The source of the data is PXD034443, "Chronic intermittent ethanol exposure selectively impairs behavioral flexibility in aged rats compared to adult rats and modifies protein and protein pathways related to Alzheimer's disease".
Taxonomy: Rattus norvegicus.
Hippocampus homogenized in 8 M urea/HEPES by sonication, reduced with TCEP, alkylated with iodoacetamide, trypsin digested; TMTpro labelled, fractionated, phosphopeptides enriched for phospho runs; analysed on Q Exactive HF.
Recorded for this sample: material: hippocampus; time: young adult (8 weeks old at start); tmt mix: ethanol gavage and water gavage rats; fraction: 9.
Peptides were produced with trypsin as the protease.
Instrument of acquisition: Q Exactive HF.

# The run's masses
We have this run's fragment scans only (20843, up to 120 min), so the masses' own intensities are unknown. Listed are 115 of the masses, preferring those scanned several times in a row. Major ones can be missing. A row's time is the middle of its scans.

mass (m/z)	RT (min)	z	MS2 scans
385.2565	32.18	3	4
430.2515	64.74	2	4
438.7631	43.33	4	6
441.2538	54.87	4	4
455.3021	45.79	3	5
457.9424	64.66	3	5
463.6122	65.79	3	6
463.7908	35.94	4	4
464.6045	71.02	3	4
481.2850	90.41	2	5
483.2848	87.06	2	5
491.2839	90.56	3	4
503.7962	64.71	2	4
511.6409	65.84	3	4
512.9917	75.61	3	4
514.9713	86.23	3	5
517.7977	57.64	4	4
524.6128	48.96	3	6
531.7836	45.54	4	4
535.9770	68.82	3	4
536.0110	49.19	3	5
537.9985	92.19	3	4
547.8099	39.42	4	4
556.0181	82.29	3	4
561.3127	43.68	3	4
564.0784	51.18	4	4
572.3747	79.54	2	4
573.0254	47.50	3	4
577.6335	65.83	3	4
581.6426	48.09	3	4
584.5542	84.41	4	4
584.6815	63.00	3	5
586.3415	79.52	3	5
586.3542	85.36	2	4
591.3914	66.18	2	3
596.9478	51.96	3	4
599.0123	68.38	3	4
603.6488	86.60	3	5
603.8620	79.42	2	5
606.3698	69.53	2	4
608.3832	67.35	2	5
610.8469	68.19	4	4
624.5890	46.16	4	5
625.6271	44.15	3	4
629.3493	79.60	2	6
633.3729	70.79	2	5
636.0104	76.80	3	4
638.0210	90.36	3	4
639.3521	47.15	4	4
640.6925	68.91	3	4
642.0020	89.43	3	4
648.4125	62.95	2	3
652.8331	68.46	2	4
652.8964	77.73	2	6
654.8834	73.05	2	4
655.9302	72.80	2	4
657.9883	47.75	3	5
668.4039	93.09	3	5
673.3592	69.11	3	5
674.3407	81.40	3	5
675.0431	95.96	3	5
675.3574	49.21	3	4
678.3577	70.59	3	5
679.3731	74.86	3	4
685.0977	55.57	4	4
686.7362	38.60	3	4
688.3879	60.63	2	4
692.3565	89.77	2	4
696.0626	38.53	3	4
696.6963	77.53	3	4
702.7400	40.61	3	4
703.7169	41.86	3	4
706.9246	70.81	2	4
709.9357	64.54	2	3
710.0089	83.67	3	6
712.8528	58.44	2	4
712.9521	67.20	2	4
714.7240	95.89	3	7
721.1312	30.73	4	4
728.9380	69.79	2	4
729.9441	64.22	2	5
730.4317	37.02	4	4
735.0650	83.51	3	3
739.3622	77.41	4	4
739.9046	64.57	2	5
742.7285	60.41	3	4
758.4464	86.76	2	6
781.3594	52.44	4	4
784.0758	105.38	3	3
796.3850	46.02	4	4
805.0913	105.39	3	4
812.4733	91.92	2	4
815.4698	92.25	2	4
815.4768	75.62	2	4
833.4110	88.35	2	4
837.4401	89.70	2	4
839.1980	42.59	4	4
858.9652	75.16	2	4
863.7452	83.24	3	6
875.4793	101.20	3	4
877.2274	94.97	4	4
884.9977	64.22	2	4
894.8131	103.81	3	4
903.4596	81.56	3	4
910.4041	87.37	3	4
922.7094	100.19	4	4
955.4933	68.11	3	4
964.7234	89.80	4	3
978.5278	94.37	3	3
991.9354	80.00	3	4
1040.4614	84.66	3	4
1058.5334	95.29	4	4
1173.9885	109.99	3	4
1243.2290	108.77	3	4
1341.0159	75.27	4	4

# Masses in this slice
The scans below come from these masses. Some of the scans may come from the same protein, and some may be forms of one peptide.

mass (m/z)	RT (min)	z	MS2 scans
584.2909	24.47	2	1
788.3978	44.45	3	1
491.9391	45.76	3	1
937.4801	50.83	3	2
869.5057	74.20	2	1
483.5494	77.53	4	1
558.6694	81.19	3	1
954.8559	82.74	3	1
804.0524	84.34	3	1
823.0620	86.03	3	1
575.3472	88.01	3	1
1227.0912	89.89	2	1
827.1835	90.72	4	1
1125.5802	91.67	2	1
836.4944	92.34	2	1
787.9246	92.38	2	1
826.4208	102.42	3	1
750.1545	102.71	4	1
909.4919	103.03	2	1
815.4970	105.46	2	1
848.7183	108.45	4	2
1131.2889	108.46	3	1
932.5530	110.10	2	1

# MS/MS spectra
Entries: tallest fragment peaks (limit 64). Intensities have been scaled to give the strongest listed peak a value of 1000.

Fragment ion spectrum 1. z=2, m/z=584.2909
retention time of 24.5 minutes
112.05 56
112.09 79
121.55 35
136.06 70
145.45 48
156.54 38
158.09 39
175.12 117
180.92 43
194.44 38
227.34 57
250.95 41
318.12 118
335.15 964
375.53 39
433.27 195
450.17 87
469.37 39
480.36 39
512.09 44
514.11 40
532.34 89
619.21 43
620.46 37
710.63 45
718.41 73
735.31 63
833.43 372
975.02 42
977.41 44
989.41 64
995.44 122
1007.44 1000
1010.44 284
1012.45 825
Identified fragments: [(175.12, "y1"), (335.15, "y2"), (450.17, "y3"), (735.31, "y6"), (433.27, "b1"), (532.34, "b2"), (718.41, "b4"), (833.43, "b5"), (158.09, "y1-17"), (318.12, "y2-17"), (619.21, "y5-17"), (112.09, "imm R-17")]
Candidate sequences:
1. [TMTpro]-QVGEDC[Carbamidomethyl]R, probability 99%
Source protein: Septin (Septin6, A0A8I6AA08)

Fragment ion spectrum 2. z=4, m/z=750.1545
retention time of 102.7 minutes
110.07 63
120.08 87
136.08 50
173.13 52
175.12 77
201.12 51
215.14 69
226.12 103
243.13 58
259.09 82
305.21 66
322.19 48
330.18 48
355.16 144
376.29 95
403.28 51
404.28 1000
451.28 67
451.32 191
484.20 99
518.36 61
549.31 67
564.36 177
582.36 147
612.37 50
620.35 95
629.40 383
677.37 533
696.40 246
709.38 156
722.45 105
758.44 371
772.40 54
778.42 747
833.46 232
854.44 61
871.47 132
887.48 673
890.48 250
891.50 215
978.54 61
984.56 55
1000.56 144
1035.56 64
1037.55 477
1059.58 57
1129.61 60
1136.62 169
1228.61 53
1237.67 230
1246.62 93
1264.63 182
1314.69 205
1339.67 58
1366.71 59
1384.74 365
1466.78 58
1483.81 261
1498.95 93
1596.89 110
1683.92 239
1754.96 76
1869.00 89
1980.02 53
Identified fragments: [(451.32, "y1"), (582.36, "y2"), (696.40, "y3"), (833.46, "y4"), (890.48, "y5"), (1037.55, "y6"), (1136.62, "y7"), (1237.67, "y8"), (1384.74, "y9"), (1483.81, "y10"), (1596.89, "y11"), (1683.92, "y12"), (1754.96, "y13"), (1869.00, "y14"), (404.28, "b1"), (629.40, "b3"), (758.44, "b4"), (887.48, "b5"), (1000.56, "b6"), (1129.61, "b7"), (1314.69, "b9"), (1466.78, "y10-17"), (1980.02, "y15-18"), (612.37, "b3-17"), (376.29, "a1"), (173.13, "int. SL-28"), (201.12, "int. SL"), (215.14, "int. EL-28"), (226.12, "int. PQ"), (243.13, "int. EL"), (259.09, "int. EE"), (355.16, "int. PQE"), (484.20, "int. PQEE"), (110.07, "imm H"), (120.08, "imm F"), (305.21, "whole tag")]
Candidate sequences:
1. [TMTpro]-VPQEELENASLVFTVFGHNMK[TMTpro], probability 99%
Source protein: Synaptotagmin-17 (Syt17, Q62807)

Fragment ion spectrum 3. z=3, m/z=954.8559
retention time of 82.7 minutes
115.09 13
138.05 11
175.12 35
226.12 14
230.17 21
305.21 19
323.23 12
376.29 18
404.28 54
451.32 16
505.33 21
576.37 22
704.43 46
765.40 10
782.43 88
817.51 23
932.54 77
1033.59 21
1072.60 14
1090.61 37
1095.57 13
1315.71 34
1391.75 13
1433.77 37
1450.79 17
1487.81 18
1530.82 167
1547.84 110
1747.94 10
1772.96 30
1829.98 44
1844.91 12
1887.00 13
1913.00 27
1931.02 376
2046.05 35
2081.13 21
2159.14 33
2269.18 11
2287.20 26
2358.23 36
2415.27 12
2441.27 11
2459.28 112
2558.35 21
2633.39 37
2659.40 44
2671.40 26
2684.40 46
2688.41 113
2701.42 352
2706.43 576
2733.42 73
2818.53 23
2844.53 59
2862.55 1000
Identified fragments: [(175.12, "y1"), (782.43, "y6"), (1450.79, "y13"), (1547.84, "y14"), (1772.96, "y16"), (1829.98, "y17"), (1931.02, "y18"), (2046.05, "y19"), (2159.14, "y20"), (2287.20, "y21"), (2358.23, "y22"), (2459.28, "y23"), (404.28, "b1"), (505.33, "b2"), (576.37, "b3"), (704.43, "b4"), (817.51, "b5"), (932.54, "b6"), (1033.59, "b7"), (1090.61, "b8"), (1315.71, "b10"), (2081.13, "b18"), (765.40, "y6-17"), (1095.57, "y9-17"), (1433.77, "y13-17"), (1530.82, "y14-17"), (1913.00, "y18-18"), (2269.18, "y21-18"), (2441.27, "y23-18"), (1072.60, "b8-18"), (2671.40, "b23-17"), (376.29, "a1"), (2862.55, "p"), (226.12, "int. PQ"), (305.21, "whole tag")]
Candidate sequences:
1. [TMTpro]-VTAQLDTGPQPPGALSSRPPWNLR, probability 99%
Source protein: Ribosomal protein S6 kinase delta-1 (Rps6kc1, A0A0G2KB60)

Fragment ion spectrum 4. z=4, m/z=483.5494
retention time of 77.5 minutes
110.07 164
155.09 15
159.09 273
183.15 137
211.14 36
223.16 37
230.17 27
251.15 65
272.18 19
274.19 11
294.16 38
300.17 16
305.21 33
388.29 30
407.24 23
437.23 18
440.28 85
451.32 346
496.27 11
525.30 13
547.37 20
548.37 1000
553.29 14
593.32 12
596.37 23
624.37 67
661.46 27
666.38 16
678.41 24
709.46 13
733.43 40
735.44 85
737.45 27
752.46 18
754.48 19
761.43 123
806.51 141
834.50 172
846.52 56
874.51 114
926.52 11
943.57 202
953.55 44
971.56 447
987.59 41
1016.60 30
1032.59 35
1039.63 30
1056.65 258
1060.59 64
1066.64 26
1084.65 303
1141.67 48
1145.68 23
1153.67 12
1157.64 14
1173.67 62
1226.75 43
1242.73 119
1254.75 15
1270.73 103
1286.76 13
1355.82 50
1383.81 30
Identified fragments: [(451.32, "y1"), (548.37, "y2"), (661.46, "y3"), (678.41, "b3"), (735.44, "b4"), (834.50, "b5"), (971.56, "b6"), (1084.65, "b7"), (1270.73, "b8"), (1383.81, "b9"), (953.55, "b6-18"), (1066.64, "b7-18"), (806.51, "a5"), (943.57, "a6"), (1056.65, "a7"), (1242.73, "a8"), (1355.82, "a9"), (183.15, "int. LP-28"), (211.14, "int. LP"), (223.16, "int. HL-28"), (251.15, "int. HL"), (272.18, "int. LW-28"), (294.16, "int. GVH"), (300.17, "int. LW"), (407.24, "int. GVHL"), (437.23, "int. HLW"), (110.07, "imm H"), (159.09, "imm W"), (305.21, "whole tag")]
Candidate sequences:
1. [TMTpro]-PLYGVHLWLPK[TMTpro], probability 99%
Source protein: NADH-ubiquinone oxidoreductase chain 4 (Mt-nd4, P05508)

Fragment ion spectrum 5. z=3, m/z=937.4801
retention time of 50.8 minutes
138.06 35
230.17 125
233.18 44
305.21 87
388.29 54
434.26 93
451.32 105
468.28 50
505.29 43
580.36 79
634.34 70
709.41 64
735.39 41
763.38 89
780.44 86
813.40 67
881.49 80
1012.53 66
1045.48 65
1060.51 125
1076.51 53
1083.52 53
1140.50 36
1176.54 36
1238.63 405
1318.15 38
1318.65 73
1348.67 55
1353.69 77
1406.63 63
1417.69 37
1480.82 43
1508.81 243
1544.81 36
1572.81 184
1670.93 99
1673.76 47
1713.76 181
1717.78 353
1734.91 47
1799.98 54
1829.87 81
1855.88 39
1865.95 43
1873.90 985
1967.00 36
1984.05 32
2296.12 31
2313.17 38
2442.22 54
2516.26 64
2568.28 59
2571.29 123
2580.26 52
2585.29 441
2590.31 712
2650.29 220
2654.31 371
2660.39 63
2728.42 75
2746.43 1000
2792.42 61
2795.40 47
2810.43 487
Identified fragments: [(451.32, "y1"), (580.36, "y2"), (709.41, "y3"), (780.44, "y4"), (881.49, "y5"), (1012.53, "y6"), (1238.63, "y8"), (1670.93, "y9"), (1799.98, "y10"), (434.26, "b1"), (505.29, "b2"), (634.34, "b3"), (763.38, "b4"), (1140.50, "b7"), (1572.81, "b8"), (1984.05, "y12-64"), (2313.17, "y15-64"), (1076.51, "b7-64"), (1508.81, "b8-64"), (1734.91, "b10-64"), (1865.95, "b11-64"), (1967.00, "b12-64"), (2296.12, "b15-64"), (735.39, "a4"), (1544.81, "a8"), (2810.43, "p"), (305.21, "whole tag")]
Candidate sequences:
1. [TMTpro]-EAEEM[Oxidation]TEK[TMTpro]PEMTAEEK[TMTpro], probability 99%
Source protein: Cilia- and flagella-associated protein 36 (Cfap36, Q4V8E4)

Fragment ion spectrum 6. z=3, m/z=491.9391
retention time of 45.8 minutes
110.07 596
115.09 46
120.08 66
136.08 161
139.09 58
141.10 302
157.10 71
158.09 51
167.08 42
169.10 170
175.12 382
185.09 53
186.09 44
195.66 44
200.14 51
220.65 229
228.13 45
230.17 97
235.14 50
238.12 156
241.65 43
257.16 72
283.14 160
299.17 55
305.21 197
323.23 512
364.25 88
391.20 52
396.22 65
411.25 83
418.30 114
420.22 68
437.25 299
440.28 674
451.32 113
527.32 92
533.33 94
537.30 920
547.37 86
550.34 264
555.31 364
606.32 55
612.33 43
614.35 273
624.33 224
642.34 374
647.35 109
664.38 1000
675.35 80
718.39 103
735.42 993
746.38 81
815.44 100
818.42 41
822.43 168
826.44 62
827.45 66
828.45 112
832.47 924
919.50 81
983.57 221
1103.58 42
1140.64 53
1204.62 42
Identified fragments: [(175.12, "y1"), (437.25, "y3"), (550.34, "y4"), (664.38, "y5"), (735.42, "y6"), (832.47, "y7"), (919.50, "y8"), (555.31, "b2"), (642.34, "b3"), (158.09, "y1-17"), (257.16, "y2-17"), (420.22, "y3-17"), (647.35, "y5-17"), (718.39, "y6-17"), (815.44, "y7-17"), (537.30, "b2-18"), (624.33, "b3-18"), (440.28, "a1"), (527.32, "a2"), (614.35, "a3"), (141.10, "int. PA-28"), (157.10, "int. SP-28"), (167.08, "int. SP-18"), (169.10, "int. PA"), (185.09, "int. SP"), (186.09, "int. AN"), (200.14, "int. NL-28"), (228.13, "int. NL"), (283.14, "int. PAN"), (299.17, "int. ANL"), (391.20, "int. NLY"), (396.22, "int. PANL"), (136.08, "imm Y"), (305.21, "whole tag")]
Candidate sequences:
1. [TMTpro]-YSSPANLYVR, probability 99%
Source protein: Receptor-type tyrosine-protein phosphatase S (Ptprs, Q64605)

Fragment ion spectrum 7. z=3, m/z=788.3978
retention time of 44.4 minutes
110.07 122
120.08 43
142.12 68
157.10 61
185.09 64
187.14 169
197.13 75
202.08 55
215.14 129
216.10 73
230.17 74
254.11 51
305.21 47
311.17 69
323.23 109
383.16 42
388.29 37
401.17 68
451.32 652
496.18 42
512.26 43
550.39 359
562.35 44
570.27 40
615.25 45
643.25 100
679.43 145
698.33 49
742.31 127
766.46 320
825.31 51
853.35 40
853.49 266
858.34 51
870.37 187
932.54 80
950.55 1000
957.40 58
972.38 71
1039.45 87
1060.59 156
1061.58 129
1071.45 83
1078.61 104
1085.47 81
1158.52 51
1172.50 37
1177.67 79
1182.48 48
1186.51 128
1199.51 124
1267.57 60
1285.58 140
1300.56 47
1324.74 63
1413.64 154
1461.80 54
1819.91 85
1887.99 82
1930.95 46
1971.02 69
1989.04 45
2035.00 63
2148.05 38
Identified fragments: [(451.32, "y1"), (550.39, "y2"), (679.43, "y3"), (766.46, "y4"), (853.49, "y5"), (950.55, "y6"), (1078.61, "y7"), (1177.67, "y8"), (1324.74, "y9"), (1461.80, "y10"), (1819.91, "y14"), (2035.00, "y16"), (215.14, "b2"), (1039.45, "b10"), (1186.51, "b11"), (1285.58, "b12"), (1413.64, "b13"), (932.54, "y6-18"), (1060.59, "y7-18"), (1061.58, "y7-17"), (1930.95, "y15-17"), (197.13, "b2-18"), (311.17, "b3-18"), (1267.57, "b12-18"), (187.14, "a2"), (1158.52, "a11"), (157.10, "int. PS-28"), (185.09, "int. PS"), (202.08, "int. NS"), (216.10, "int. TN"), (401.17, "int. PSSE"), (512.26, "int. HFVQ"), (110.07, "imm H"), (120.08, "imm F"), (305.21, "whole tag")]
Candidate sequences:
1. LTNSQGDGEHFVQPSSEVK[TMTpro], probability 99%
Source protein: Cilia- and flagella-associated protein 36 (Cfap36, Q4V8E4)

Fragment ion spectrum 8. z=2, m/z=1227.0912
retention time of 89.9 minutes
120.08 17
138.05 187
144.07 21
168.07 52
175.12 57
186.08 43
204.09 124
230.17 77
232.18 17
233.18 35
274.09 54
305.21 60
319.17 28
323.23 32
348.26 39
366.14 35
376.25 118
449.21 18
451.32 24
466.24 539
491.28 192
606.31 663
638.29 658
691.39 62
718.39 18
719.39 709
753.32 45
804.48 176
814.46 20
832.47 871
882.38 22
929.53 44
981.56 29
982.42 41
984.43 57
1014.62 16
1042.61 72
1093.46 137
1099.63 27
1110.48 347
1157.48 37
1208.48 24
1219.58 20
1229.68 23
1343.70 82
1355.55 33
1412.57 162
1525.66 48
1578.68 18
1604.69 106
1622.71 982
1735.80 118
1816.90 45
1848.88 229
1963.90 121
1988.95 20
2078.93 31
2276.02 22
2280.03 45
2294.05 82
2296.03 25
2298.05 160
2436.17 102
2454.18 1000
Identified fragments: [(175.12, "y1"), (319.17, "y3"), (466.24, "y4"), (638.29, "y6"), (753.32, "y7"), (982.42, "y9"), (1110.48, "y10"), (376.25, "b1"), (491.28, "b2"), (606.31, "b3"), (719.39, "b4"), (832.47, "b5"), (929.53, "b6"), (1042.61, "b7"), (1099.63, "b8"), (1343.70, "b10"), (449.21, "y4-17"), (1093.46, "y10-17"), (1208.48, "y11-17"), (1604.69, "y15-17"), (814.46, "b5-18"), (348.26, "a1"), (691.39, "a4"), (804.48, "a5"), (1014.62, "a7"), (120.08, "imm F"), (305.21, "whole tag")]
Candidate sequences:
1. [TMTpro]-ADDLLPLGEDQTQDGDFGSR, probability 99%
Source protein: U4/U6.U5 tri-snRNP-associated protein 1 (Sart1, Q5XIW8)

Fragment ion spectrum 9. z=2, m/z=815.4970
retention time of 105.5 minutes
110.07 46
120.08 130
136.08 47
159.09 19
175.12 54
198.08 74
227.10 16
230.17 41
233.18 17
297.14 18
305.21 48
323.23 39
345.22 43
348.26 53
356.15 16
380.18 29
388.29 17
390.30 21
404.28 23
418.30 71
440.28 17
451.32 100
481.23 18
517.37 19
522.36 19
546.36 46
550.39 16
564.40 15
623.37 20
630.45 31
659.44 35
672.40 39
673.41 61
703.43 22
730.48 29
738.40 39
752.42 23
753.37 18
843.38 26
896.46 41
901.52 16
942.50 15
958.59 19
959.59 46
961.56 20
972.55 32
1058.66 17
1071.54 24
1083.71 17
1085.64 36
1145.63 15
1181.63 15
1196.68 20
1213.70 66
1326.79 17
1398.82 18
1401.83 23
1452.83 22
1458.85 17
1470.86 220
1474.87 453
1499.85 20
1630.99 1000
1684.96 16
Identified fragments: [(175.12, "y1"), (345.22, "y3"), (672.40, "y6"), (418.30, "b1"), (546.36, "b2"), (659.44, "b3"), (730.48, "b4"), (958.59, "b6"), (390.30, "a1"), (305.21, "whole tag")]
Candidate sequences:
1. [TMTpro]-LQIALDVVEGIR, probability 90%
Source protein: Dual serine/threonine and tyrosine protein kinase (Dstyk, Q6XUX2)

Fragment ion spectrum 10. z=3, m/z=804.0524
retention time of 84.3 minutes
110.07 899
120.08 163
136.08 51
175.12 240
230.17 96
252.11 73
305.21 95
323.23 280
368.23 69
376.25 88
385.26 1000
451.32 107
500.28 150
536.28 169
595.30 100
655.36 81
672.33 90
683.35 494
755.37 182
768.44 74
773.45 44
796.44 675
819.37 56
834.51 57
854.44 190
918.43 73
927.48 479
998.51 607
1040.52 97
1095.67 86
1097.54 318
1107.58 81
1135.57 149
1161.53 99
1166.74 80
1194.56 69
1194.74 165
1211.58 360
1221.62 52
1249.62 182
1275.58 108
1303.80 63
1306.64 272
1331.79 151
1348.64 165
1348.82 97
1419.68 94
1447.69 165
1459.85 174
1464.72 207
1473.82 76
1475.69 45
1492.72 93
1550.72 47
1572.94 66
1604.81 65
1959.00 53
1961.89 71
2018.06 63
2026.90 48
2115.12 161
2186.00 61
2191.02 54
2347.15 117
Identified fragments: [(175.12, "y1"), (385.26, "y3"), (500.28, "y4"), (672.33, "y6"), (819.37, "y7"), (918.43, "y8"), (1161.53, "y10"), (1275.58, "y11"), (376.25, "b1"), (536.28, "b2"), (683.35, "b3"), (796.44, "b4"), (927.48, "b5"), (998.51, "b6"), (1135.57, "b7"), (1249.62, "b8"), (1306.64, "b9"), (1492.72, "b10"), (368.23, "y3-17"), (755.37, "y7-64"), (854.44, "y8-64"), (1040.52, "y9-64"), (1097.54, "y10-64"), (1211.58, "y11-64"), (1348.64, "y12-64"), (1419.68, "y13-64"), (1550.72, "y14-64"), (1475.69, "b10-17"), (1961.89, "b15-64"), (655.36, "a3"), (768.44, "a4"), (1107.58, "a7"), (1221.62, "a8"), (1464.72, "a10"), (252.11, "int. HN"), (110.07, "imm H"), (120.08, "imm F"), (305.21, "whole tag")]
Candidate sequences:
1. [TMTpro]-AC[Carbamidomethyl]FLMAHNGWVM[Oxidation]GDDPLR, probability 99%
Source protein: Glycogen debranching enzyme (Agl, A6HVA9)

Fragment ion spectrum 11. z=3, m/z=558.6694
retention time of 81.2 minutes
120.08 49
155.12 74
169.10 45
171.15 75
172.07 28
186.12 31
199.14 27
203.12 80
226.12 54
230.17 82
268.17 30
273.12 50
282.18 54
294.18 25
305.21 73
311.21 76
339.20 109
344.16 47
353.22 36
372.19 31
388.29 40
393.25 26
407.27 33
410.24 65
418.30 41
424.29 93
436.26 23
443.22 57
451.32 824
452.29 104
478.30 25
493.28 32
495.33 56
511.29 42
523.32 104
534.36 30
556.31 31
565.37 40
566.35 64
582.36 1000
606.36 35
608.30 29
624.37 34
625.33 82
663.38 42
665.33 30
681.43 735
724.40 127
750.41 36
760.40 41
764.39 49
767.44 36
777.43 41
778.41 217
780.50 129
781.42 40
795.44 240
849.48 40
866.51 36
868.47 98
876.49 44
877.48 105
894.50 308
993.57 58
Identified fragments: [(451.32, "y1"), (582.36, "y2"), (681.43, "y3"), (780.50, "y4"), (268.17, "b3"), (339.20, "b4"), (452.29, "b5"), (523.32, "b6"), (624.37, "b7"), (795.44, "b9"), (894.50, "b10"), (993.57, "b11"), (606.36, "b7-18"), (663.38, "b8-18"), (777.43, "b9-18"), (778.41, "b9-17"), (876.49, "b10-18"), (877.48, "b10-17"), (311.21, "a4"), (424.29, "a5"), (495.33, "a6"), (767.44, "a9"), (866.51, "a10"), (169.10, "int. PA"), (171.15, "int. VV-28"), (172.07, "int. GN"), (199.14, "int. VV"), (226.12, "int. GPA"), (273.12, "int. TGN"), (282.18, "int. PAL"), (344.16, "int. ATGN"), (353.22, "int. PALA"), (372.19, "int. TGNV"), (511.29, "int. PALATG"), (305.21, "whole tag")]
Candidate sequences:
1. LGPALATGNVVVMK[TMTpro], probability 99%
Source protein: Aldehyde dehydrogenase, mitochondrial (Aldh2, P11884)

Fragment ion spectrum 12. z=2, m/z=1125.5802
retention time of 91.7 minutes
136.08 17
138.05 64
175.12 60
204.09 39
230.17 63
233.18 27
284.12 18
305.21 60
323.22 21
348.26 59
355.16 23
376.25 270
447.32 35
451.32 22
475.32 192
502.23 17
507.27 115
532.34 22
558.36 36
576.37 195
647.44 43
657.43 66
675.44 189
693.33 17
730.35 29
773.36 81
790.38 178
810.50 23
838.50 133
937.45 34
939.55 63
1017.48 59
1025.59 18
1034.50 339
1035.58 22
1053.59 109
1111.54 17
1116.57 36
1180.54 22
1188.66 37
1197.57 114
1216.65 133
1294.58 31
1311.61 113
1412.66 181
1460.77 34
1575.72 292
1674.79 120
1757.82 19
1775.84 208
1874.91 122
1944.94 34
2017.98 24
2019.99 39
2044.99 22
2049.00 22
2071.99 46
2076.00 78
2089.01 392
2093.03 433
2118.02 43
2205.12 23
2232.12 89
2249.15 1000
Identified fragments: [(175.12, "y1"), (507.27, "y4"), (693.33, "y6"), (790.38, "y7"), (937.45, "y8"), (1034.50, "y9"), (1197.57, "y10"), (1311.61, "y11"), (1412.66, "y12"), (1575.72, "y13"), (1674.79, "y14"), (1775.84, "y15"), (1874.91, "y16"), (376.25, "b1"), (475.32, "b2"), (576.37, "b3"), (675.44, "b4"), (838.50, "b5"), (939.55, "b6"), (1053.59, "b7"), (1216.65, "b8"), (1460.77, "b10"), (773.36, "y7-17"), (1017.48, "y9-17"), (1180.54, "y10-17"), (1294.58, "y11-17"), (1757.82, "y15-18"), (558.36, "b3-18"), (657.43, "b4-18"), (1035.58, "b7-18"), (348.26, "a1"), (447.32, "a2"), (647.44, "a4"), (810.50, "a5"), (1025.59, "a7"), (1188.66, "a8"), (1116.57, "p-18^2"), (284.12, "int. PGE"), (355.16, "int. PGEA"), (502.23, "int. PGEAF"), (136.08, "imm Y"), (305.21, "whole tag")]
Candidate sequences:
1. [TMTpro]-AVTVYTNYPFPGEAFNR, probability 99%
Source protein: Glycogen debranching enzyme (Agl, A6HVA9)

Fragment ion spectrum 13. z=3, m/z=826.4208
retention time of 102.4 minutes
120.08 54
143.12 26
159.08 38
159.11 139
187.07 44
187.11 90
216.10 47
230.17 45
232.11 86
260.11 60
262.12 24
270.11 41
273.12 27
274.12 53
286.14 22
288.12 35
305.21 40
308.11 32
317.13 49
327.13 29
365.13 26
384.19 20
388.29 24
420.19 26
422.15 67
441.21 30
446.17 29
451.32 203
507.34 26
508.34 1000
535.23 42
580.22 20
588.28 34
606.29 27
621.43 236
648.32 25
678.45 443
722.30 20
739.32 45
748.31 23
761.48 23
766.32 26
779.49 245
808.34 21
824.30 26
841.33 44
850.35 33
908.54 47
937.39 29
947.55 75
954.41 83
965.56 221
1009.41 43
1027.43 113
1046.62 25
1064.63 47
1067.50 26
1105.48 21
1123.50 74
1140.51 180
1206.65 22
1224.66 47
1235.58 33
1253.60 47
Identified fragments: [(451.32, "y1"), (508.34, "y2"), (621.43, "y3"), (678.45, "y4"), (779.49, "y5"), (908.54, "y6"), (965.56, "y7"), (1064.63, "y8"), (1224.66, "y9"), (187.11, "b2"), (606.29, "b6"), (766.32, "b7"), (1027.43, "b9"), (1140.51, "b10"), (1253.60, "b11"), (761.48, "y5-18"), (947.55, "y7-18"), (1046.62, "y8-18"), (1206.65, "y9-18"), (384.19, "b4-18"), (441.21, "b5-18"), (588.28, "b6-18"), (748.31, "b7-18"), (1123.50, "b10-17"), (1235.58, "b11-18"), (159.11, "a2"), (159.08, "int. TG"), (187.07, "int. GE"), (216.10, "int. SQ"), (232.11, "int. C[Carbamidomethyl]V-28"), (260.11, "int. C[Carbamidomethyl]V"), (262.12, "int. FN"), (270.11, "int. GET-18"), (273.12, "int. SQG"), (274.12, "int. LC[Carbamidomethyl]"), (286.14, "int. VGE"), (288.12, "int. GET"), (308.11, "int. FC[Carbamidomethyl]"), (317.13, "int. C[Carbamidomethyl]VG"), (365.13, "int. GFC[Carbamidomethyl]"), (420.19, "int. SQGF"), (422.15, "int. C[Carbamidomethyl]FN"), (446.17, "int. C[Carbamidomethyl]VGE"), (535.23, "int. C[Carbamidomethyl]FNI"), (120.08, "imm F"), (305.21, "whole tag")]
Candidate sequences:
1. SVSQGFC[Carbamidomethyl]FNILC[Carbamidomethyl]VGETGLGK[TMTpro], probability 99%
Source protein: Septin (Septin6, A0A8I6AA08)

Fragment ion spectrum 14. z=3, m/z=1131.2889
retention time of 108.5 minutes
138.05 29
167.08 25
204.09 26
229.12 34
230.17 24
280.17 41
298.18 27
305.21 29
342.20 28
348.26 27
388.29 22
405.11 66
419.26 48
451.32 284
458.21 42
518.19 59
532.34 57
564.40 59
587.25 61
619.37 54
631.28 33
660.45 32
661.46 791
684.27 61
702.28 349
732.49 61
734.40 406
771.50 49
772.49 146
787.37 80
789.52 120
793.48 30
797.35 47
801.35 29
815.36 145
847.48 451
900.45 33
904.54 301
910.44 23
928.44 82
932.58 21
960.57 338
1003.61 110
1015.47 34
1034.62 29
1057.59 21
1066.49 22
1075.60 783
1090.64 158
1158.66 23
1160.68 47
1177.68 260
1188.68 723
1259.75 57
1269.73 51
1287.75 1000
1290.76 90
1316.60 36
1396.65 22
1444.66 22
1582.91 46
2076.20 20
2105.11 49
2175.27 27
Identified fragments: [(451.32, "y1"), (564.40, "y2"), (661.46, "y3"), (789.52, "y4"), (904.54, "y5"), (1003.61, "y6"), (1090.64, "y7"), (1177.68, "y8"), (1290.76, "y9"), (2105.11, "y16"), (419.26, "b1"), (532.34, "b2"), (619.37, "b3"), (734.40, "b4"), (847.48, "b5"), (960.57, "b6"), (1075.60, "b7"), (1188.68, "b8"), (1287.75, "b9"), (771.50, "y4-18"), (772.49, "y4-17"), (1057.59, "b7-18"), (1269.73, "b9-18"), (932.58, "a6"), (1160.68, "a8"), (1259.75, "a9"), (229.12, "int. DL"), (280.17, "int. PSL-18"), (298.18, "int. PSL"), (342.20, "int. DLI"), (405.11, "int. C[Carbamidomethyl]ED"), (458.21, "int. PSLC[Carbamidomethyl]"), (518.19, "int. LC[Carbamidomethyl]ED"), (587.25, "int. PSLC[Carbamidomethyl]E"), (702.28, "int. PSLC[Carbamidomethyl]ED"), (305.21, "whole tag")]
Candidate sequences:
1. [TMTpro]-NLSDLIDLVPSLC[Carbamidomethyl]EDLLSSVDQPLK[TMTpro], probability 99%
Source protein: F-actin-capping protein subunit beta (Capzb, Q5XI32)

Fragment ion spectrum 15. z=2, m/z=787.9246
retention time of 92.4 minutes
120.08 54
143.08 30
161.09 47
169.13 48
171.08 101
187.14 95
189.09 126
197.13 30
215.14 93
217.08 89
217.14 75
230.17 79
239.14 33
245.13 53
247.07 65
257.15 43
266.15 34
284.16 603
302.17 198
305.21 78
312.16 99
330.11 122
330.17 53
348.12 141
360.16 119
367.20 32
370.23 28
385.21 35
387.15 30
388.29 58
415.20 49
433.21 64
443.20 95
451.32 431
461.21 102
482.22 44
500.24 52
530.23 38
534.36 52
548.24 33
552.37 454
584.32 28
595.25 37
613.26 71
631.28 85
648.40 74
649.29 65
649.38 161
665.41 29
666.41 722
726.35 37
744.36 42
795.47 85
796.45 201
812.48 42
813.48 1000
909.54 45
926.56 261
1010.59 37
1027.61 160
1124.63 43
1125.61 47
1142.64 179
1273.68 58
Identified fragments: [(451.32, "y1"), (552.37, "y2"), (666.41, "y3"), (813.48, "y4"), (926.56, "y5"), (1027.61, "y6"), (1142.64, "y7"), (1273.68, "y8"), (189.09, "b2"), (302.17, "b3"), (433.21, "b4"), (548.24, "b5"), (649.29, "b6"), (534.36, "y2-18"), (648.40, "y3-18"), (649.38, "y3-17"), (795.47, "y4-18"), (796.45, "y4-17"), (909.54, "y5-17"), (1010.59, "y6-17"), (1124.63, "y7-18"), (1125.61, "y7-17"), (171.08, "b2-18"), (284.16, "b3-18"), (415.20, "b4-18"), (530.23, "b5-18"), (631.28, "b6-18"), (744.36, "b7-18"), (161.09, "a2"), (187.14, "int. TL-28"), (197.13, "int. TL-18"), (215.14, "int. TL"), (217.08, "int. DT"), (217.14, "int. LM-28"), (245.13, "int. LM"), (247.07, "int. MD"), (312.16, "int. DTL-18"), (330.11, "int. MDT-18"), (330.17, "int. DTL"), (348.12, "int. MDT"), (360.16, "int. LMD"), (461.21, "int. TLMD"), (120.08, "imm F"), (305.21, "whole tag")]
Candidate sequences:
1. STLMDTLFNTK[TMTpro], probability 99%
Source protein: Septin (Septin6, A0A8I6AA08)

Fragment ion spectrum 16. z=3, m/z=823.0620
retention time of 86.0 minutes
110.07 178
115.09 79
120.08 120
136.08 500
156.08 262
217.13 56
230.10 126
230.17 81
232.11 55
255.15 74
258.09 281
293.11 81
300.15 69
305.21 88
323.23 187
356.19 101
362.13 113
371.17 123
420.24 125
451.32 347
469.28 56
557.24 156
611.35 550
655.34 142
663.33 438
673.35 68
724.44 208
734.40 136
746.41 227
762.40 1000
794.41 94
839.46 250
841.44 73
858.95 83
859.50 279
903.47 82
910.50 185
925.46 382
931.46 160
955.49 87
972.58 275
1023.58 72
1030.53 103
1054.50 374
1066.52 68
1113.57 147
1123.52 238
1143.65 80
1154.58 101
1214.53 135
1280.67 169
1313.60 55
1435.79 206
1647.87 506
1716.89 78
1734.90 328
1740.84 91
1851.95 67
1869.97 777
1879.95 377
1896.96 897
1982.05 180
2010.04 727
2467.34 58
Identified fragments: [(156.08, "y1"), (255.15, "y2"), (356.19, "y3"), (469.28, "y4"), (655.34, "y6"), (841.44, "y8"), (955.49, "y9"), (1154.58, "y11"), (420.24, "b1"), (663.33, "b3"), (762.40, "b4"), (925.46, "b5"), (1054.50, "b6"), (1214.53, "b7"), (1313.60, "b8"), (1066.52, "y10-17"), (734.40, "a4"), (110.07, "imm H"), (136.08, "imm Y"), (305.21, "whole tag")]
Candidate sequences:
1. [TMTpro]-DENVYEC[Carbamidomethyl]VAQNSVGEITVH, probability 99%
Source protein: Receptor-type tyrosine-protein phosphatase S (Ptprs, Q64605)

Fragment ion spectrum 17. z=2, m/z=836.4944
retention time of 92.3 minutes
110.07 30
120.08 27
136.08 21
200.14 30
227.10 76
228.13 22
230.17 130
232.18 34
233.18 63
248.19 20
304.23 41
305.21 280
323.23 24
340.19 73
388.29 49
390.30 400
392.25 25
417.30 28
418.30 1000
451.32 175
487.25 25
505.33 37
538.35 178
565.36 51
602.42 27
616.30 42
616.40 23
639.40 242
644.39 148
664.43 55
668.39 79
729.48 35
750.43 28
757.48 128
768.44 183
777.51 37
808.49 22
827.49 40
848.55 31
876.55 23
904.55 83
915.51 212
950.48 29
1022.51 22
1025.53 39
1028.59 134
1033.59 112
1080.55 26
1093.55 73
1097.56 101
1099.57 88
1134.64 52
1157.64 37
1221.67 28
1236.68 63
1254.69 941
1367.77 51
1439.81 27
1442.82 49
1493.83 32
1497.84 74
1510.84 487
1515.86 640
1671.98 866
Identified fragments: [(451.32, "y1"), (538.35, "y2"), (639.40, "y3"), (768.44, "y4"), (915.51, "y5"), (1028.59, "y6"), (1157.64, "y7"), (1254.69, "y8"), (418.30, "b1"), (644.39, "b3"), (757.48, "b4"), (904.55, "b5"), (1033.59, "b6"), (1134.64, "b7"), (1221.67, "b8"), (750.43, "y4-18"), (1236.68, "y8-18"), (390.30, "a1"), (616.40, "a3"), (729.48, "a4"), (876.55, "a5"), (827.49, "p-18^2"), (1671.98, "p"), (227.10, "int. PE"), (340.19, "int. PEL"), (487.25, "int. PELF"), (616.30, "int. PELFE"), (120.08, "imm F"), (305.21, "whole tag")]
Candidate sequences:
1. [TMTpro]-LPELFETSK[TMTpro], probability 99%
Source protein: Immunoglobulin-binding protein 1 (Igbp1, O08836)

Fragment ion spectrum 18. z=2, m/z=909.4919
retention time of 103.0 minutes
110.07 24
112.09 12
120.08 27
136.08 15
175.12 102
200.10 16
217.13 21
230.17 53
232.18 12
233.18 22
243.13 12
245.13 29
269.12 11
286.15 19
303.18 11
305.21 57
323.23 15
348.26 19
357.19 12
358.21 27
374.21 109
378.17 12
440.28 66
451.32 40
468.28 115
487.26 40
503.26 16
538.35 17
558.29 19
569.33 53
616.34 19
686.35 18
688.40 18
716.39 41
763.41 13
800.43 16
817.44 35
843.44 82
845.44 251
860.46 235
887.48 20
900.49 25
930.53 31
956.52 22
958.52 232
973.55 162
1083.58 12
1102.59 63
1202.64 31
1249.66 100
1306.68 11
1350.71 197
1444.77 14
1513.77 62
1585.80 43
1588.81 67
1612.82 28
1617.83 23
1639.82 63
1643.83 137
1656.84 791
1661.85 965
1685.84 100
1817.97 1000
Identified fragments: [(175.12, "y1"), (303.18, "y2"), (374.21, "y3"), (503.26, "y4"), (616.34, "y5"), (763.41, "y6"), (860.46, "y7"), (973.55, "y8"), (1102.59, "y9"), (1249.66, "y10"), (1350.71, "y11"), (468.28, "b1"), (569.33, "b2"), (716.39, "b3"), (845.44, "b4"), (958.52, "b5"), (1202.64, "b7"), (1444.77, "b9"), (286.15, "y2-17"), (357.19, "y3-17"), (843.44, "y7-17"), (956.52, "y8-17"), (440.28, "a1"), (688.40, "a3"), (817.44, "a4"), (930.53, "a5"), (900.49, "p-18^2"), (1817.97, "p"), (358.21, "int. IPF"), (378.17, "int. TFE"), (487.26, "int. FEIP"), (558.29, "int. PFLEA"), (686.35, "int. PFLEAQ"), (112.09, "imm R-17"), (120.08, "imm F"), (136.08, "imm Y"), (305.21, "whole tag")]
Candidate sequences:
1. [TMTpro]-YTFEIPFLEAQR, probability 99%
Source protein: Synaptotagmin-17 (Syt17, Q62807)

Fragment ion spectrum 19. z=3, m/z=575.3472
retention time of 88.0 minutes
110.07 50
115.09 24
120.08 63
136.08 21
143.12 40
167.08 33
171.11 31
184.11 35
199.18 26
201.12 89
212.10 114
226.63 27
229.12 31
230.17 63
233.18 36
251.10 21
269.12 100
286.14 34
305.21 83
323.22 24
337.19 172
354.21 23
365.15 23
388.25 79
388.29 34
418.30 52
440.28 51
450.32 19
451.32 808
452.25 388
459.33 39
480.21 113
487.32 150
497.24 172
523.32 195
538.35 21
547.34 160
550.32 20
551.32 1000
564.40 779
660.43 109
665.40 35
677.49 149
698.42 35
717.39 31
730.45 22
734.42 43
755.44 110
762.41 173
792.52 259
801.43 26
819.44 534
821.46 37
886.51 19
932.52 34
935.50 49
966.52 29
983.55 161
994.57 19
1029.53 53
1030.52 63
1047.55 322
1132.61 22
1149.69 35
Identified fragments: [(451.32, "y1"), (564.40, "y2"), (677.49, "y3"), (792.52, "y4"), (452.25, "b1"), (551.32, "b2"), (762.41, "b4"), (819.44, "b5"), (932.52, "b6"), (1047.55, "b7"), (388.25, "y4-17^2"), (487.32, "b2-64"), (698.42, "b4-64"), (755.44, "b5-64"), (801.43, "b5-18"), (983.55, "b7-64"), (1029.53, "b7-18"), (1030.52, "b7-17"), (523.32, "a2"), (734.42, "a4"), (143.12, "int. GL-28"), (171.11, "int. GL"), (184.11, "int. PN-28"), (201.12, "int. LD-28"), (212.10, "int. PN"), (229.12, "int. LD"), (269.12, "int. PNG"), (286.14, "int. GLD"), (497.24, "int. PNGLD"), (305.21, "whole tag")]
Candidate sequences:
1. [TMTpro]-M[Oxidation]VPNGLDILK[TMTpro], probability 99%
Source protein: Glycogen debranching enzyme (Agl, A6HVA9)

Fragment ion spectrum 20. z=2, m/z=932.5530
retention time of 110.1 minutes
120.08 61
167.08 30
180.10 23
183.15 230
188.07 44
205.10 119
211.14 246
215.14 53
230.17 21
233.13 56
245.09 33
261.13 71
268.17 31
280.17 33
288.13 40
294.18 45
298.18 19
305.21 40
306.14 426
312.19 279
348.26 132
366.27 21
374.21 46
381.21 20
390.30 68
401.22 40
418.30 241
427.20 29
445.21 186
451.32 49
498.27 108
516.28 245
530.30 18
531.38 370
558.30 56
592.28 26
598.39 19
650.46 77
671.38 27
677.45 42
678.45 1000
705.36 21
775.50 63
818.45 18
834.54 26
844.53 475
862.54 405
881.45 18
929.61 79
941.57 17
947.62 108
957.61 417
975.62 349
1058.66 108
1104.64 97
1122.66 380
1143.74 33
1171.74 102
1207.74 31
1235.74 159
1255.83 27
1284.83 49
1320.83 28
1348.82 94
Identified fragments: [(205.10, "y1"), (306.14, "y2"), (516.28, "y4"), (418.30, "b1"), (531.38, "b2"), (678.45, "b3"), (775.50, "b4"), (862.54, "b5"), (975.62, "b6"), (1122.66, "b7"), (1235.74, "b8"), (1348.82, "b9"), (288.13, "y2-18"), (401.22, "y3-18"), (498.27, "y4-18"), (844.53, "b5-18"), (957.61, "b6-18"), (1058.66, "b7-64"), (1104.64, "b7-18"), (1171.74, "b8-64"), (1284.83, "b9-64"), (390.30, "a1"), (650.46, "a3"), (834.54, "a5"), (947.62, "a6"), (1207.74, "a8"), (1320.83, "a9"), (183.15, "int. LP-28"), (211.14, "int. LP"), (215.14, "int. LT"), (233.13, "int. IM[Oxidation]-28"), (261.13, "int. IM[Oxidation]"), (280.17, "int. PSI-18"), (294.18, "int. PLT-18"), (298.18, "int. PSI"), (312.19, "int. PLT"), (374.21, "int. IM[Oxidation]L"), (445.21, "int. PSIM[Oxidation]"), (558.30, "int. PSIM[Oxidation]L"), (671.38, "int. PSIM[Oxidation]LL"), (120.08, "imm F"), (305.21, "whole tag")]
Candidate sequences:
1. [TMTpro]-IIFPSIM[Oxidation]LLPLTW, probability 99%
Source protein: NADH-ubiquinone oxidoreductase chain 4 (Mt-nd4, P05508)

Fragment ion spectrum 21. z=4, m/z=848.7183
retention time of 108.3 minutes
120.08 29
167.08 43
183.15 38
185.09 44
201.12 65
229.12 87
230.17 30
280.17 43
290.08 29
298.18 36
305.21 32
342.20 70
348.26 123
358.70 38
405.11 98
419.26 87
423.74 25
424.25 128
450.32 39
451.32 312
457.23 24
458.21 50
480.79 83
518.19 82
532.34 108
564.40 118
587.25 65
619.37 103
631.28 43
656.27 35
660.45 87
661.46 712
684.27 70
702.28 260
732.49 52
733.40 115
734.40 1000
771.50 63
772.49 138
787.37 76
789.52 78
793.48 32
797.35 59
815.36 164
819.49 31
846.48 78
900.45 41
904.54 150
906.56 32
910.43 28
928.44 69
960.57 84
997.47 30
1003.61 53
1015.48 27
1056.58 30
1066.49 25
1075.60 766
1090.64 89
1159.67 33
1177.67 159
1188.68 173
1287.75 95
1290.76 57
The same neutral mass as scan 14, in a different charge state and at about the same time. Recurring here: that scan's y2, y3, y4, y5, y6, y7, y8 and y9.
Identified fragments: [(451.32, "y1"), (564.40, "y2"), (661.46, "y3"), (789.52, "y4"), (904.54, "y5"), (1003.61, "y6"), (1090.64, "y7"), (1177.67, "y8"), (1290.76, "y9"), (419.26, "b1"), (532.34, "b2"), (619.37, "b3"), (734.40, "b4"), (960.57, "b6"), (1075.60, "b7"), (1188.68, "b8"), (1287.75, "b9"), (771.50, "y4-18"), (772.49, "y4-17"), (1159.67, "y8-18"), (167.08, "int. PS-18"), (185.09, "int. PS"), (201.12, "int. LS"), (229.12, "int. DL"), (280.17, "int. PSL-18"), (290.08, "int. C[Carbamidomethyl]E"), (298.18, "int. PSL"), (342.20, "int. DLI"), (405.11, "int. C[Carbamidomethyl]ED"), (457.23, "int. DLID"), (458.21, "int. PSLC[Carbamidomethyl]"), (518.19, "int. LC[Carbamidomethyl]ED"), (587.25, "int. PSLC[Carbamidomethyl]E"), (702.28, "int. PSLC[Carbamidomethyl]ED"), (305.21, "whole tag")]
Candidate sequences:
1. [TMTpro]-NLSDLIDLVPSLC[Carbamidomethyl]EDLLSSVDQPLK[TMTpro], probability 99%
Source protein: F-actin-capping protein subunit beta (Capzb, Q5XI32)

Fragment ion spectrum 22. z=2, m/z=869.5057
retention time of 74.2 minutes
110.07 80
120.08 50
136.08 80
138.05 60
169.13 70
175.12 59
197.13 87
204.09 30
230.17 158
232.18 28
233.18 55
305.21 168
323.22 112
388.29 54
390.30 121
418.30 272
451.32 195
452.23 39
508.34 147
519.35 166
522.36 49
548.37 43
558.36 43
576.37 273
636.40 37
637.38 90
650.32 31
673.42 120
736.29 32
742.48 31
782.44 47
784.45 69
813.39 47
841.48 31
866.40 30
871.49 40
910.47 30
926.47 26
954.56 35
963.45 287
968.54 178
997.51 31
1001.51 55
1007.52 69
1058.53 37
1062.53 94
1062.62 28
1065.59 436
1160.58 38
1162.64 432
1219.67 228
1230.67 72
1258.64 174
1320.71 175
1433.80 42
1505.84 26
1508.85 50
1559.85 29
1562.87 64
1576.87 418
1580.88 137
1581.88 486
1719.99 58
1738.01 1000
Identified fragments: [(451.32, "y1"), (508.34, "y2"), (637.38, "y3"), (784.45, "y4"), (871.49, "y5"), (968.54, "y6"), (1065.59, "y7"), (1162.64, "y8"), (1219.67, "y9"), (1320.71, "y10"), (418.30, "b1"), (519.35, "b2"), (576.37, "b3"), (673.42, "b4"), (954.56, "b7"), (1230.67, "b9"), (558.36, "b3-18"), (390.30, "a1"), (548.37, "a3"), (1738.01, "p"), (120.08, "imm F"), (305.21, "whole tag")]
Candidate sequences:
1. [TMTpro]-LTGPPPSFEGK[TMTpro], probability 99%
Source protein: Uracil nucleotide/cysteinyl leukotriene receptor (Gpr17, Q09QM4)

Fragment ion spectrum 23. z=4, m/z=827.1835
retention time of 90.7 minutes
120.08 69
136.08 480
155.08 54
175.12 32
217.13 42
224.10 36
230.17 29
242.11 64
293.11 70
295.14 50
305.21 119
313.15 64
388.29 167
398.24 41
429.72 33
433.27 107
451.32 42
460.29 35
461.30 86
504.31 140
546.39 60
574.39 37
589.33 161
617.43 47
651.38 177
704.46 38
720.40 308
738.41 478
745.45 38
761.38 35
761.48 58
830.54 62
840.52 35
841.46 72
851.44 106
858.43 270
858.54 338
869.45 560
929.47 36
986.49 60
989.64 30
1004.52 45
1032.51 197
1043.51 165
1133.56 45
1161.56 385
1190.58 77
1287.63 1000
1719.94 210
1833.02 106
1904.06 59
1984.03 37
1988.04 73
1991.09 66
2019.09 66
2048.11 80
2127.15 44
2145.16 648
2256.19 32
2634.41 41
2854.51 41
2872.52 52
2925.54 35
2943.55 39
Identified fragments: [(175.12, "y1"), (460.29, "y4"), (589.33, "y5"), (761.38, "y7"), (858.43, "y8"), (429.72, "y8^2"), (929.47, "y9"), (986.49, "y10"), (1043.51, "y11"), (1190.58, "y12"), (1287.63, "y13"), (1719.94, "y14"), (1833.02, "y15"), (1904.06, "y16"), (1991.09, "y17"), (2048.11, "y18"), (2145.16, "y19"), (433.27, "b1"), (504.31, "b2"), (651.38, "b3"), (738.41, "b4"), (869.45, "b5"), (1032.51, "b6"), (1161.56, "b7"), (2019.09, "b13"), (2127.15, "y19-18"), (2256.19, "y20-18"), (720.40, "b4-18"), (851.44, "b5-18"), (841.46, "a5"), (1004.52, "a6"), (1133.56, "a7"), (155.08, "int. PG"), (224.10, "int. PGS-18"), (242.11, "int. PGS"), (293.11, "int. YE"), (313.15, "int. PGSA"), (546.39, "int. LK[TMTpro]"), (617.43, "int. ALK[TMTpro]"), (704.46, "int. SALK[TMTpro]"), (858.54, "int. PGSALK[TMTpro]"), (120.08, "imm F"), (136.08, "imm Y"), (305.21, "whole tag")]
Candidate sequences:
1. [TMTpro]-QAFSMYEPGSALK[TMTpro]PFGGAPGDELATR, probability 99%
Source protein: ARF GTPase-activating protein GIT1 (Git1, Q9Z272)

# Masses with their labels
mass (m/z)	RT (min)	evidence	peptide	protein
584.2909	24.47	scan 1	[TMTpro]-QVGEDC[Carbamidomethyl]R	Septin6
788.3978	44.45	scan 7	LTNSQGDGEHFVQPSSEVK[TMTpro]	Cfap36
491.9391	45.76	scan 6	[TMTpro]-YSSPANLYVR	Ptprs
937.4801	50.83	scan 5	[TMTpro]-EAEEM[Oxidation]TEK[TMTpro]PEMTAEEK[TMTpro]	Cfap36
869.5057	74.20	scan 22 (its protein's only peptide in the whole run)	[TMTpro]-LTGPPPSFEGK[TMTpro]	Gpr17 (rests on one peptide)
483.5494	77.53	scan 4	[TMTpro]-PLYGVHLWLPK[TMTpro]	Mt-nd4
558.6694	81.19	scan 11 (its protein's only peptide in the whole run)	LGPALATGNVVVMK[TMTpro]	Aldh2 (rests on one peptide)
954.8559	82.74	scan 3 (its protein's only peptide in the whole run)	[TMTpro]-VTAQLDTGPQPPGALSSRPPWNLR	Rps6kc1 (rests on one peptide)
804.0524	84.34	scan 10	[TMTpro]-AC[Carbamidomethyl]FLMAHNGWVM[Oxidation]GDDPLR	Agl
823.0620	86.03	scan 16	[TMTpro]-DENVYEC[Carbamidomethyl]VAQNSVGEITVH	Ptprs
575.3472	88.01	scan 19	[TMTpro]-M[Oxidation]VPNGLDILK[TMTpro]	Agl
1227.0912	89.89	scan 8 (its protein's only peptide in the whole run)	[TMTpro]-ADDLLPLGEDQTQDGDFGSR	Sart1 (rests on one peptide)
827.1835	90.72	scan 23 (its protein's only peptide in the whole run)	[TMTpro]-QAFSMYEPGSALK[TMTpro]PFGGAPGDELATR	Git1 (rests on one peptide)
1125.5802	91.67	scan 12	[TMTpro]-AVTVYTNYPFPGEAFNR	Agl
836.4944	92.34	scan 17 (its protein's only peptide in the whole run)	[TMTpro]-LPELFETSK[TMTpro]	Igbp1 (rests on one peptide)
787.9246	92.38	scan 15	STLMDTLFNTK[TMTpro]	Septin6
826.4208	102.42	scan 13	SVSQGFC[Carbamidomethyl]FNILC[Carbamidomethyl]VGETGLGK[TMTpro]	Septin6
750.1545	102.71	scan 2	[TMTpro]-VPQEELENASLVFTVFGHNMK[TMTpro]	Syt17
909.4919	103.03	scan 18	[TMTpro]-YTFEIPFLEAQR	Syt17
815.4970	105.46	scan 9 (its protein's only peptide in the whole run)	[TMTpro]-LQIALDVVEGIR	Dstyk (rests on one peptide)
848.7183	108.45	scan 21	[TMTpro]-NLSDLIDLVPSLC[Carbamidomethyl]EDLLSSVDQPLK[TMTpro]	Capzb
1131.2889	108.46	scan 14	[TMTpro]-NLSDLIDLVPSLC[Carbamidomethyl]EDLLSSVDQPLK[TMTpro]	Capzb
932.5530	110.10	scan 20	[TMTpro]-IIFPSIM[Oxidation]LLPLTW	Mt-nd4

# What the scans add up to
- Scans 1, 13 and 15: 3 peptides of Septin (Septin6, A0A8I6AA08). These scans cover residues 9-15 and 36-66 of its 448 residues.
- Scans 2 and 18: 2 peptides of Synaptotagmin-17 (Syt17, Q62807). These scans cover residues 260-271 and 396-416 of its 474 residues.
- Scans 4 and 20: 2 peptides of NADH-ubiquinone oxidoreductase chain 4 (Mt-nd4, P05508). These scans cover residues 4-16 and 208-218 of its 459 residues.
- Scans 5 and 7: 2 peptides of Cilia- and flagella-associated protein 36 (Cfap36, Q4V8E4). These scans cover residues 198-216 and 308-323 of its 343 residues.
- Scans 6 and 16: 2 peptides of Receptor-type tyrosine-protein phosphatase S (Ptprs, Q64605). These scans cover residues 101-119 and 217-226 of its 1907 residues.
- Scans 10, 12 and 19: 3 peptides of Glycogen debranching enzyme (Agl, A6HVA9). These scans cover residues 43-59, 452-469 and 1167-1176 of its 1532 residues.